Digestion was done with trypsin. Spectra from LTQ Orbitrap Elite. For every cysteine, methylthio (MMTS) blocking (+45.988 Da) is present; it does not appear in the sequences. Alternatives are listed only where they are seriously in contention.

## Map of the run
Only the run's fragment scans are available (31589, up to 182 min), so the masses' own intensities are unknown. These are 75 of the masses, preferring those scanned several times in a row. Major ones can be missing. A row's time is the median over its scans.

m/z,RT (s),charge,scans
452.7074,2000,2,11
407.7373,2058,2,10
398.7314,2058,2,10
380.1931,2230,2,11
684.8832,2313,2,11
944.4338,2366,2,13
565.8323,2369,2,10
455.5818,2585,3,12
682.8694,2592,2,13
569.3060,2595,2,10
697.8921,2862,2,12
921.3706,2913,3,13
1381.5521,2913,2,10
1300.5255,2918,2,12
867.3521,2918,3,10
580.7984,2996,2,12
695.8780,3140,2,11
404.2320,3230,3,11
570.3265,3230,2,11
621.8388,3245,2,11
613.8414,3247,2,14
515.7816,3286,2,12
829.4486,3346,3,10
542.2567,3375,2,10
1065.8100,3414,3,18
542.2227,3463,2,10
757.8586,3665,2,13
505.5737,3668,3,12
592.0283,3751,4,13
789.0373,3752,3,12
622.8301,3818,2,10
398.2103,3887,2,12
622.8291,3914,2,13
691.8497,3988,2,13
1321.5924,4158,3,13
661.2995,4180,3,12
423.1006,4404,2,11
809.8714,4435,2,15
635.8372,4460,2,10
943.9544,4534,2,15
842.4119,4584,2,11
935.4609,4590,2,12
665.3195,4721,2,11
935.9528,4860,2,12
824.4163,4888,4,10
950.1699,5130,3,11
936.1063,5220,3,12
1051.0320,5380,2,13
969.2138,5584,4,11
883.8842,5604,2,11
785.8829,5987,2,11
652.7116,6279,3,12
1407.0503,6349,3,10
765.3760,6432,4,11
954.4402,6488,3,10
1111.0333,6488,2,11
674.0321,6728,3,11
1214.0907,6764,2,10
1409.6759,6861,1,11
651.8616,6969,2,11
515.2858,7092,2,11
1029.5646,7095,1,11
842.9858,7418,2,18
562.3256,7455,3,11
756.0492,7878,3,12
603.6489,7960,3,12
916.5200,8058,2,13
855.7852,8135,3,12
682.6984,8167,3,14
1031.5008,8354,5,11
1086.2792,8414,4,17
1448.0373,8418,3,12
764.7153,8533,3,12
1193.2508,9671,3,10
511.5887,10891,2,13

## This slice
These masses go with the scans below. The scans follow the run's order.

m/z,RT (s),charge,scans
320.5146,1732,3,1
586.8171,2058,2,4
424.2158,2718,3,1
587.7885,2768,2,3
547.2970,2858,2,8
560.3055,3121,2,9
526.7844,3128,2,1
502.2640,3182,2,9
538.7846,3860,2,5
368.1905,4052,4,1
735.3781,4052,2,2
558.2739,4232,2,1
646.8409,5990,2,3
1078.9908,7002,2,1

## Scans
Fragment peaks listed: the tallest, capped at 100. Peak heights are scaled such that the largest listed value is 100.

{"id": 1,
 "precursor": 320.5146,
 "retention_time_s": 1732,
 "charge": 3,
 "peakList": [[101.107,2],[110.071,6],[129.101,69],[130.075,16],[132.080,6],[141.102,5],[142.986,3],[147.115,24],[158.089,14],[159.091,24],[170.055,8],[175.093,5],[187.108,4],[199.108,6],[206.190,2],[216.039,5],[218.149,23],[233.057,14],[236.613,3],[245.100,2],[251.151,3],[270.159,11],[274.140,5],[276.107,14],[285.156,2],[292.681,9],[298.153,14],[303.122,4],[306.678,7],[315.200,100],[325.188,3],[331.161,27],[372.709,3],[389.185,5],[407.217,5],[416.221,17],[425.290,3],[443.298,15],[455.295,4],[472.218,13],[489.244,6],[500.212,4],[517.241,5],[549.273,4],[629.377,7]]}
Likeliest peptide: KSDWKPAK, probability 99%
Annotated peaks: y1 +K at 147.115; y2 +A at 218.149; y3 +P at 315.200; y4 +K at 443.298; y5 +W at 629.377; y6²⁺ +D at 372.709; y7²⁺ +S at 416.221; b3 +KSD at 331.161; b4 +W at 517.241; b7²⁺ +KPA at 407.217; y1-H2O at 129.101; y4-H2O at 425.290; y5-NH3²⁺ at 306.678; b2-NH3 at 199.108; b4-NH3 at 500.212; a1 at 101.107; a4 at 489.244; immonium W at 159.091

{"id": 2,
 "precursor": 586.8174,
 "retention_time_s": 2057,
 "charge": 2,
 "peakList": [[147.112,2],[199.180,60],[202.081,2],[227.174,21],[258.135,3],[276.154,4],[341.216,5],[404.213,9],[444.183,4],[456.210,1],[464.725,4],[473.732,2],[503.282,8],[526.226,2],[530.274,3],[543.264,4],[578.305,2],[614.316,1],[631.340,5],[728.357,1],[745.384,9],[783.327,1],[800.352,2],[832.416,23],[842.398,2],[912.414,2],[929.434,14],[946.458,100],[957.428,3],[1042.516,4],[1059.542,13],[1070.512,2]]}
Likeliest peptide: IINSNQVQEK, probability 99%
Annotated peaks: y1 +K at 147.112; y2 +E at 276.154; y3 +Q at 404.213; y4 +V at 503.282; y5 +Q at 631.340; y6 +N at 745.384; y7 +S at 832.416; y8 +N at 946.458; y8²⁺ at 473.732; y9 +I at 1059.542; y9²⁺ at 530.274; b2 +II at 227.174; b3 +N at 341.216; y5-NH3 at 614.316; y6-NH3 at 728.357; y8-NH3 at 929.434; y8-H2O²⁺ at 464.725; y9-NH3 at 1042.516; a2 at 199.180; precursor-NH3²⁺ at 578.305; int NS at 202.081; int NSNQ at 444.183

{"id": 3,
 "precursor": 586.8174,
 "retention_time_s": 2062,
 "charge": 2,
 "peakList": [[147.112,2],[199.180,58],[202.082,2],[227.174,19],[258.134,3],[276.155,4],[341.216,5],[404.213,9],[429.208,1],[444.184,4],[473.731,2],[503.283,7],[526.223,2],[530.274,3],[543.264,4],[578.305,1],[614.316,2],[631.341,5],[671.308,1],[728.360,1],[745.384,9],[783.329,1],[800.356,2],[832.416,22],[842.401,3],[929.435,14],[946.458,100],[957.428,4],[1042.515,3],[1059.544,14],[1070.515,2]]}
The same precursor as scan 2 and at about the same time. Recurring here: scan 2's y4, y5, y6, y7, y8, y8²⁺, y9 and y9²⁺.
Likeliest peptide: IINSNQVQEK, probability 99%
Annotated peaks: y1 +K at 147.112; y2 +E at 276.155; y3 +Q at 404.213; y4 +V at 503.283; y5 +Q at 631.341; y6 +N at 745.384; y7 +S at 832.416; y8 +N at 946.458; y8²⁺ at 473.731; y9 +I at 1059.544; y9²⁺ at 530.274; b2 +II at 227.174; b3 +N at 341.216; y5-NH3 at 614.316; y6-NH3 at 728.360; y8-NH3 at 929.435; y9-NH3 at 1042.515; a2 at 199.180; precursor-NH3²⁺ at 578.305; int NS at 202.082; int INSN at 429.208; int NSNQ at 444.184

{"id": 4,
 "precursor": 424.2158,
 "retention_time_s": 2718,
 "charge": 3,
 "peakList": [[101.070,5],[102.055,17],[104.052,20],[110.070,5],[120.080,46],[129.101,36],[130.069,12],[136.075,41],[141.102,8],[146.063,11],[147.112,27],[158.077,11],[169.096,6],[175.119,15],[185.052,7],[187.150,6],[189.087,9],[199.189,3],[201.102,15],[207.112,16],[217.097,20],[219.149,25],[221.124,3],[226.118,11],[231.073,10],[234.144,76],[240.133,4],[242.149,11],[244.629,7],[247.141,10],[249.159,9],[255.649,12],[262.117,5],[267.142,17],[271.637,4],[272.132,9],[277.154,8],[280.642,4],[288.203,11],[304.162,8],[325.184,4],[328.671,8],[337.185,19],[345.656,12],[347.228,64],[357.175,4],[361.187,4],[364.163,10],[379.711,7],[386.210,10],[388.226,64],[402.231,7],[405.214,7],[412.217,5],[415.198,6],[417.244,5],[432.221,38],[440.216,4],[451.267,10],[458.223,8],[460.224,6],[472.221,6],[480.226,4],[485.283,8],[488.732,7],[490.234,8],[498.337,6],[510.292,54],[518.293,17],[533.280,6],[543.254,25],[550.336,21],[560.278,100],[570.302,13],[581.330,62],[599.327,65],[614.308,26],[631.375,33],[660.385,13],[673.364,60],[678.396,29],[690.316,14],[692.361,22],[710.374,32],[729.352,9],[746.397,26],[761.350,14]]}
Likeliest peptide: MKETAEAYLSK, probability 99%
Annotated peaks: y1 +K at 147.112; y2 +S at 234.144; y3 +L at 347.228; y4 +Y at 510.292; y4²⁺ at 255.649; y5 +A at 581.330; y6 +E at 710.374; y10²⁺ at 570.302; b4 at 490.234; b6 +AE at 690.316; b6²⁺ at 345.656; b7 +A at 761.350; y1-H2O at 129.101; y4-NH3²⁺ at 247.141; y6-H2O at 692.361; b4-H2O at 472.221; b5-H2O at 543.254; b5-H2O²⁺ at 272.132; a3 at 361.187; immonium E at 102.055; immonium M at 104.052; immonium Y at 136.075

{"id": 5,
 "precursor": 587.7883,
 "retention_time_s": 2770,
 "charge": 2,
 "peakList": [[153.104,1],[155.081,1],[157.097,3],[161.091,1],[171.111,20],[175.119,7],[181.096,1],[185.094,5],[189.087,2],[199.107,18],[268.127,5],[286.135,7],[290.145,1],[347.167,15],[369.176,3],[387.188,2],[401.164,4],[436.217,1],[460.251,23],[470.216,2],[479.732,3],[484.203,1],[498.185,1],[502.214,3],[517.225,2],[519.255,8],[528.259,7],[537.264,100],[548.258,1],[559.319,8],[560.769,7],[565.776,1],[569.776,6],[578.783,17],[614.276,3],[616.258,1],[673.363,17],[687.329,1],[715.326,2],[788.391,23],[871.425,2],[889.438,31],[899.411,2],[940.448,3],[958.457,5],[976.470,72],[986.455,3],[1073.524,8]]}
Likeliest peptide: TPSTDNVLGDR, probability 99%
Annotated peaks: y1 +R at 175.119; y2 +D at 290.145; y3 +G at 347.167; y4 +L at 460.251; y5 +V at 559.319; y6 +N at 673.363; y7 +D at 788.391; y8 +T at 889.438; y9 +S at 976.470; y10 +P at 1073.524; y10²⁺ at 537.264; b2 +TP at 199.107; b4 +ST at 387.188; b5 +D at 502.214; b6 +N at 616.258; b7 +V at 715.326; y8-H2O at 871.425; y8-H2O²⁺ at 436.217; y9-H2O at 958.457; y9-H2O²⁺ at 479.732; y10-H2O²⁺ at 528.259; b2-H2O at 181.096; b3-H2O at 268.127; b4-H2O at 369.176; b5-H2O at 484.203; a2 at 171.111; a7 at 687.329; precursor-H2O²⁺ at 578.783; int PS-CO at 157.097; int ST-CO at 161.091; int PS at 185.094; int ST at 189.087; int PSTD at 401.164; int PSTDNV at 614.276

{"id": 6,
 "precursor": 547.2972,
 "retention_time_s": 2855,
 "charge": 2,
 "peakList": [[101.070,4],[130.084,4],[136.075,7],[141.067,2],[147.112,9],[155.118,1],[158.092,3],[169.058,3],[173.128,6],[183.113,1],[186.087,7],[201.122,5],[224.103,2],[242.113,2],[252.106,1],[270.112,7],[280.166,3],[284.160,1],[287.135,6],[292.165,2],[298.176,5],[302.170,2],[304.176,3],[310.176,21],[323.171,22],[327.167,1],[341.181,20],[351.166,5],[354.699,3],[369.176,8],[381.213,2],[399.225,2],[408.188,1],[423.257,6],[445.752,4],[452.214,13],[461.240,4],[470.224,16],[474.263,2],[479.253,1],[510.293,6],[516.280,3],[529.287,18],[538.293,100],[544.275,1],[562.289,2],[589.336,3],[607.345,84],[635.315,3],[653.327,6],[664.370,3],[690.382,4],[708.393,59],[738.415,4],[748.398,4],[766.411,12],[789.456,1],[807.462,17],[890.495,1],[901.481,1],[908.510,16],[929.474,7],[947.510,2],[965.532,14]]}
Likeliest peptide: QGTVTPSLYK, probability 99%
Annotated peaks: y1 +K at 147.112; y2 +Y at 310.176; y3 +L at 423.257; y4 +S at 510.293; y5 +P at 607.345; y5²⁺ at 304.176; y6 +T at 708.393; y6²⁺ at 354.699; y7 +V at 807.462; y8 +T at 908.510; y9 +G at 965.532; b2 +QG at 186.087; b3 +T at 287.135; y1-NH3 at 130.084; y2-H2O at 292.165; y5-H2O at 589.336; y6-H2O at 690.382; y7-H2O at 789.456; y8-H2O at 890.495; y8-H2O²⁺ at 445.752; y9-H2O²⁺ at 474.263; b2-NH3 at 169.058; b3-NH3 at 270.112; b4-NH3 at 369.176; b5-NH3 at 470.224; b7-H2O at 653.327; b8-H2O at 766.411; b9-H2O at 929.474; a1 at 101.070; a2 at 158.092; precursor-H2O²⁺ at 538.293; int TV-CO at 173.128; int TV-H2O at 183.113; int TV at 201.122; int VTP-H2O at 280.166; int TVT-H2O at 284.160; int VTP at 298.176; int TVT at 302.170; int TVTP at 399.225; int PSLY at 461.240; immonium Y at 136.075

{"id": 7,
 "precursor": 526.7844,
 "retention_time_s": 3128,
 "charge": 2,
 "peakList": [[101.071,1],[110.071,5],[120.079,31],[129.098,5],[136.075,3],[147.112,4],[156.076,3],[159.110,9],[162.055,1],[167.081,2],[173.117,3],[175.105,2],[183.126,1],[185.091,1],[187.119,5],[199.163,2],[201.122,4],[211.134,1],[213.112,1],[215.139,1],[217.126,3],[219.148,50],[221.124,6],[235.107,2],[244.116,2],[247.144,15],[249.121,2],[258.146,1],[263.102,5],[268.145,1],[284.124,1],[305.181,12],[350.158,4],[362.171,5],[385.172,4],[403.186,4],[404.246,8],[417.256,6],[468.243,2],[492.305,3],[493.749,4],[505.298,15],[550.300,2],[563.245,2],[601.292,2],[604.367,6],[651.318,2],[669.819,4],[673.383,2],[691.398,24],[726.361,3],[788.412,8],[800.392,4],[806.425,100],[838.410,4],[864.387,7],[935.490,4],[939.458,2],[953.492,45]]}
Likeliest peptide: VFDSVSIGTK, probability 99%
Annotated peaks: y1 +K at 147.112; y3 +GT at 305.181; y5 +SI at 505.298; y6 +V at 604.367; y7 +S at 691.398; y8 +D at 806.425; y9 +F at 953.492; b2 +VF at 247.144; b3 +D at 362.171; y7-H2O at 673.383; y8-H2O at 788.412; y9-H2O at 935.490; y9-H2O²⁺ at 468.243; a2 at 219.148; int SI at 201.122; int FD-CO at 235.107; int SIG at 258.146; int FD at 263.102; immonium F at 120.079

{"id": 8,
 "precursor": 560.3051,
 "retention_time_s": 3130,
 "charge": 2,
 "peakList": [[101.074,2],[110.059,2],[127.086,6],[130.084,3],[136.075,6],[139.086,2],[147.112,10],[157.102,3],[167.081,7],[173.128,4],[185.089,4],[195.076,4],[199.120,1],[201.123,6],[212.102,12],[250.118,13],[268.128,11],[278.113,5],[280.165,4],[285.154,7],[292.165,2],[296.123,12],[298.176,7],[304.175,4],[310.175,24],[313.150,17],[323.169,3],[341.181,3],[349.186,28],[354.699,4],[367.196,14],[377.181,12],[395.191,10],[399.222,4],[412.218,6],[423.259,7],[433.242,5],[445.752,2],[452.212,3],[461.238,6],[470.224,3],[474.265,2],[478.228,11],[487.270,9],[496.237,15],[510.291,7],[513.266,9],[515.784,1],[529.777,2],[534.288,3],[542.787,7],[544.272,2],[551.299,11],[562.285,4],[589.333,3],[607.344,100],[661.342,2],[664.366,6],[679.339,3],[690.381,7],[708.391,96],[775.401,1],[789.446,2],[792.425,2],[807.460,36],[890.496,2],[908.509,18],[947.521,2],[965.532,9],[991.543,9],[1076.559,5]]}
Compared with scan 6, the neutral mass is about 26.02 Da heavier. The peaks in common include that scan's y4, y5, y5²⁺, y6, y6²⁺, y7, y8 and y9. Moved by the same mass: that scan's b2 to 212.102, b3 to 313.150.
Likeliest peptide: [+26.0157]-QGTVTPSLYK, probability 90%
Annotated peaks: y1 +K at 147.112; y2 +Y at 310.175; y3 +L at 423.259; y4 +S at 510.291; y5 +P at 607.344; y5²⁺ at 304.175; y6 +T at 708.391; y6²⁺ at 354.699; y7 +V at 807.460; y8 +T at 908.509; y9 +G at 965.532; b2 +[+26.0157]-QG at 212.102; b3 +T at 313.150; b4 +V at 412.218; b5 +T at 513.266; y1-NH3 at 130.084; y2-H2O at 292.165; y5-H2O at 589.333; y6-H2O at 690.381; y7-H2O at 789.446; y8-H2O at 890.496; y8-H2O²⁺ at 445.752; y9-H2O at 947.521; y9-H2O²⁺ at 474.265; b2-NH3 at 195.076; b3-NH3 at 296.123; b4-NH3 at 395.191; b5-NH3 at 496.237; b7-H2O at 679.339; b8-H2O at 792.425; a1 at 127.086; a3 at 285.154; precursor-H2O²⁺ at 551.299; int TV-CO at 173.128; int TV at 201.123; int VTP-H2O at 280.165; int VTP at 298.176; int TVTP at 399.222; int PSLY at 461.238; immonium Y at 136.075

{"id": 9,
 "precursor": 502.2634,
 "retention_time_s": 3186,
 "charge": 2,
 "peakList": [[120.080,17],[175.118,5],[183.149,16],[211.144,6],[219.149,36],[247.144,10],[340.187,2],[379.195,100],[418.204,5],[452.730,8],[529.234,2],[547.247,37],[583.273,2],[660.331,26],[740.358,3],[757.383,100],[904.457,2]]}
Likeliest peptide: VFPIEQDR, probability 99%
Annotated peaks: y1 +R at 175.118; y3 +QD at 418.204; y4 +E at 547.247; y5 +I at 660.331; y6 +P at 757.383; y6²⁺ at 379.195; y7 +F at 904.457; y7²⁺ at 452.730; b2 +VF at 247.144; y4-H2O at 529.234; y6-NH3 at 740.358; a2 at 219.149; int PI-CO at 183.149; int PI at 211.144; int PIE at 340.187; int PIEQD at 583.273; immonium F at 120.080

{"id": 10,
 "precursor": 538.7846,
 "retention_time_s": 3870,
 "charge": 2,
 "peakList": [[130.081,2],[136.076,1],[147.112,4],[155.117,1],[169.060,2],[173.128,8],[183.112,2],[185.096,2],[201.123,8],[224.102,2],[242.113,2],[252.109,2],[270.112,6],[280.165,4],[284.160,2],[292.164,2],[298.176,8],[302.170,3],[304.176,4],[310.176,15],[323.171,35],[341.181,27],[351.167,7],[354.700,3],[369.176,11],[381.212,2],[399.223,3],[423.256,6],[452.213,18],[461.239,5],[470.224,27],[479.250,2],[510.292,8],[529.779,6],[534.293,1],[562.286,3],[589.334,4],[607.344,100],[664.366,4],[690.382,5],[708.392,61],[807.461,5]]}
Relative to scan 6, this peptide measures about 17.03 Da lighter. Recurring here: that scan's y2, y3, y4, y5, y5²⁺, y6, y6²⁺ and y7. Shifted by that mass: scan 6's b2 to 169.060.
Likeliest peptide: [-17.0265]-QGTVTPSLYK, probability 99%
Annotated peaks: y1 +K at 147.112; y2 +Y at 310.176; y3 +L at 423.256; y4 +S at 510.292; y5 +P at 607.344; y5²⁺ at 304.176; y6 +T at 708.392; y6²⁺ at 354.700; y7 +V at 807.461; b2 +[-17.0265]-QG at 169.060; b4 +TV at 369.176; b5 +T at 470.224; y2-H2O at 292.164; y5-H2O at 589.334; y6-H2O at 690.382; b4-H2O at 351.167; b5-H2O at 452.213; a3 at 242.113; a4 at 341.181; precursor-H2O²⁺ at 529.779; int TV-CO at 173.128; int TV-H2O at 183.112; int TV at 201.123; int VTP-H2O at 280.165; int TVT-H2O at 284.160; int VTP at 298.176; int TVT at 302.170; int TVTP at 399.223; int PSLY at 461.239; immonium Y at 136.076

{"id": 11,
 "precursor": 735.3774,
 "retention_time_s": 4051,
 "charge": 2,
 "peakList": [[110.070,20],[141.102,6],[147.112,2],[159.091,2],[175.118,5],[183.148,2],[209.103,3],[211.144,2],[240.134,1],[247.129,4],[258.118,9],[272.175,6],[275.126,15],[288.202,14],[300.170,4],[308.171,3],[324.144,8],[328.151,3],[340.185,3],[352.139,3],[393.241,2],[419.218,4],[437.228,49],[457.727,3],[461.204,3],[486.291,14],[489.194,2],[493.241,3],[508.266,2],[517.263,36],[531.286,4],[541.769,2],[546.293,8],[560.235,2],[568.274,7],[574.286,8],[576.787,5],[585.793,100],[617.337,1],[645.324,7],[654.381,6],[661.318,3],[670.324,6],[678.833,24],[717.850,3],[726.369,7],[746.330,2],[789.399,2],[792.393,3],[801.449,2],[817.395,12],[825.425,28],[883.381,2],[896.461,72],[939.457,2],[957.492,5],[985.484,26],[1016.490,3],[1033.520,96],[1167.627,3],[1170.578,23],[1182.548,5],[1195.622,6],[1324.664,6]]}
Likeliest peptide: IWHHAFFNELR, probability 99%
Annotated peaks: y1 +R at 175.118; y2 +L at 288.202; y4 +NE at 531.286; y6 +FF at 825.425; y7 +A at 896.461; y8 +H at 1033.520; y8²⁺ at 517.263; y9 +H at 1170.578; y9²⁺ at 585.793; y10²⁺ +W at 678.833; b2 +IW at 300.170; b3 +H at 437.228; b4 +H at 574.286; b5 +A at 645.324; b6 +F at 792.393; b7 +F at 939.457; b9 +NE at 1182.548; y8-NH3 at 1016.490; y9-H2O²⁺ at 576.787; y10-NH3²⁺ at 670.324; b3-H2O at 419.218; a2 at 272.175; a4 at 546.293; precursor-H2O²⁺ at 726.369; int HA at 209.103; int HH-CO at 247.129; int HH at 275.126; int WH at 324.144; int WHH at 461.204; immonium H at 110.070; immonium W at 159.091

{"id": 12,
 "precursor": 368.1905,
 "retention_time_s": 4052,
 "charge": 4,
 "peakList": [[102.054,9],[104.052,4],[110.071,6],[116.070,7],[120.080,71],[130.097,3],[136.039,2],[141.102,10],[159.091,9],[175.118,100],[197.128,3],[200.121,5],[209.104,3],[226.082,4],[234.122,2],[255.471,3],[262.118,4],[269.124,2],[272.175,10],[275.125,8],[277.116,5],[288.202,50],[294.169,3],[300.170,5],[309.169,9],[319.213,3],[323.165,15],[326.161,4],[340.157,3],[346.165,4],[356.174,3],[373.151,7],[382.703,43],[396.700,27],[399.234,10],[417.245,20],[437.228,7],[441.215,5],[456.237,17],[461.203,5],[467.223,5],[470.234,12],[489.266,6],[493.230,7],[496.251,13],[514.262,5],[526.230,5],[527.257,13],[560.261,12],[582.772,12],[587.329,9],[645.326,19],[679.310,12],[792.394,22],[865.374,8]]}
Same neutral mass as scan 11, at another charge and at about the same time. The peaks in common include that scan's b2, b3, b5, b6, y1 and y2.
Likeliest peptide: IWHHAFFNELR, probability 99%
Annotated peaks: y1 +R at 175.118; y2 +L at 288.202; y3 +E at 417.245; b2 +IW at 300.170; b3 +H at 437.228; b5 +HA at 645.326; b5²⁺ at 323.165; b6 +F at 792.394; b6²⁺ at 396.700; b7²⁺ +F at 470.234; b8²⁺ +N at 527.257; y3-H2O at 399.234; y3-H2O²⁺ at 200.121; y4-NH3 at 514.262; b9-H2O²⁺ at 582.772; a2 at 272.175; int HA at 209.104; int FN-CO at 234.122; int FN at 262.118; int HH at 275.125; int HAF at 356.174; int WHH at 461.203; int HHAF at 493.230; immonium E at 102.054; immonium H at 110.071; immonium F at 120.080; immonium W at 159.091

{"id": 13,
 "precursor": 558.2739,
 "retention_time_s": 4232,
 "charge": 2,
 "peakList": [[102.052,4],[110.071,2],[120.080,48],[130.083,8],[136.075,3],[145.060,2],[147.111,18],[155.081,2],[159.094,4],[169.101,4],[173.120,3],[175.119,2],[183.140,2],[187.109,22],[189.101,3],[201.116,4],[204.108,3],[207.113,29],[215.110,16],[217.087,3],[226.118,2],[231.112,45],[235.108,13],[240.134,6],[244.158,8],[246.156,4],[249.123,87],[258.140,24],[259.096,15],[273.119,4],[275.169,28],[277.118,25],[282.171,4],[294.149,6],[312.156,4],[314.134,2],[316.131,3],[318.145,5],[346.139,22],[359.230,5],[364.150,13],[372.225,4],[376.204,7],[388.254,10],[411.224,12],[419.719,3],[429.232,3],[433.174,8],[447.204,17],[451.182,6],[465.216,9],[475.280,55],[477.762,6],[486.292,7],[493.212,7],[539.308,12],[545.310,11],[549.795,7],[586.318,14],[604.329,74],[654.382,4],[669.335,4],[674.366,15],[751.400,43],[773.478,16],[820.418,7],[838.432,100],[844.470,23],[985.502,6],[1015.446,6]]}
Likeliest peptide: EFSFESIQK with an M+1 precursor, probability 99%
Annotated peaks: y1 +K at 147.111; y2 +Q at 275.169; y3 +I at 388.254; y4 +S at 475.280; y5 +E at 604.329; y6 +F at 751.400; y6²⁺ at 376.204; y7 +S at 838.432; y7²⁺ at 419.719; y8 +F at 985.502; b2 +EF at 277.118; b3 +S at 364.150; y2-NH3 at 258.140; y5-H2O at 586.318; y7-H2O at 820.418; b3-H2O at 346.139; b4-H2O at 493.212; a2 at 249.123; int FS-CO at 207.113; int FS at 235.108; int SFES at 451.182; immonium F at 120.080

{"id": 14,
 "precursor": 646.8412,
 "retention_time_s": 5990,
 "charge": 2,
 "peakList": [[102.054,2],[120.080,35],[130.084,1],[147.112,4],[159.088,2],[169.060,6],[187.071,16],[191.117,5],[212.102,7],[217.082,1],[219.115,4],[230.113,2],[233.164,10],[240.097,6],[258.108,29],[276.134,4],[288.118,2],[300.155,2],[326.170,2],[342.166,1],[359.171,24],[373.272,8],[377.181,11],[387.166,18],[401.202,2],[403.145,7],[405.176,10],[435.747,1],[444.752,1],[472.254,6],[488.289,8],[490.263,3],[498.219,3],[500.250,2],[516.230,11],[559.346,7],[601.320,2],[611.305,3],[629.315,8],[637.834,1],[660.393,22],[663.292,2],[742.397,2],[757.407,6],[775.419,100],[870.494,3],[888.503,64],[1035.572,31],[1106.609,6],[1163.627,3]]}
Likeliest peptide: EGAFIDTADLLK, probability 99%
Annotated peaks: y1 +K at 147.112; y5 at 559.346; y6 +T at 660.393; y7 +D at 775.419; y8 +I at 888.503; y8²⁺ at 444.752; y9 +F at 1035.572; y10 +A at 1106.609; y11 +G at 1163.627; b2 +EG at 187.071; b3 +A at 258.108; b4 +F at 405.176; y7-H2O at 757.407; y8-H2O at 870.494; y8-H2O²⁺ at 435.747; b2-H2O at 169.060; b3-H2O at 240.097; b4-H2O at 387.166; b5-H2O at 500.250; a1 at 102.054; a3 at 230.113; a4 at 377.181; precursor-H2O²⁺ at 637.834; int DT at 217.082; int GAF at 276.134; int DTA at 288.118; int ADL at 300.155; int IDTA at 401.202; int DTAD at 403.145; immonium F at 120.080

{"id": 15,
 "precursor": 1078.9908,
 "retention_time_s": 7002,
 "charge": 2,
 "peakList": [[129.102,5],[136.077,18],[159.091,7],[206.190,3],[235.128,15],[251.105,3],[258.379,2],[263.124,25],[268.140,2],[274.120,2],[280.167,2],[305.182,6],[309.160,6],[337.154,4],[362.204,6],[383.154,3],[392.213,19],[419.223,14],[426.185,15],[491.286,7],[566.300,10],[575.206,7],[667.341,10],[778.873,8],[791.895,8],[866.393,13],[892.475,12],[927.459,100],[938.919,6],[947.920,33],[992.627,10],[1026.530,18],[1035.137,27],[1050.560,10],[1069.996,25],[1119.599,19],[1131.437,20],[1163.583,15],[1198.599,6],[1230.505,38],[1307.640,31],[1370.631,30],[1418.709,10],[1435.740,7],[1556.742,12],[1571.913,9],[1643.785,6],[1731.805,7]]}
Likeliest peptide: VYYCFQGSHVPYTFGGGTK, probability 90%
Annotated peaks: y3 +GTK at 305.182; y4 +G at 362.204; y5 +G at 419.223; y6 +F at 566.300; y7 +T at 667.341; y9 +PY at 927.459; y10 +V at 1026.530; y11 +H at 1163.583; y13 +GS at 1307.640; y15²⁺ +FQ at 791.895; y16²⁺ +C at 866.393; y17²⁺ +Y at 947.920; b4 at 575.206; b9 at 1131.437; b10 +V at 1230.505; y1-H2O at 129.102; y17-H2O²⁺ at 938.919; precursor-H2O²⁺ at 1069.996; immonium Y at 136.077

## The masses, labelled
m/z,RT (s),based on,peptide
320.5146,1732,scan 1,KSDWKPAK
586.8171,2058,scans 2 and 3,IINSNQVQEK
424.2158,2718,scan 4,MKETAEAYLSK
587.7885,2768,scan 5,TPSTDNVLGDR
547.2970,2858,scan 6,QGTVTPSLYK
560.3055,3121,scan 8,[+26.0157]-QGTVTPSLYK
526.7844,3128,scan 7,VFDSVSIGTK
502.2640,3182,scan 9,VFPIEQDR
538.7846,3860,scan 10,[-17.0265]-QGTVTPSLYK
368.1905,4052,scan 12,IWHHAFFNELR
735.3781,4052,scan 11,IWHHAFFNELR
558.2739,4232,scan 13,EFSFESIQK with an M+1 precursor
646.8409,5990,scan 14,EGAFIDTADLLK
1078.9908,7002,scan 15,VYYCFQGSHVPYTFGGGTK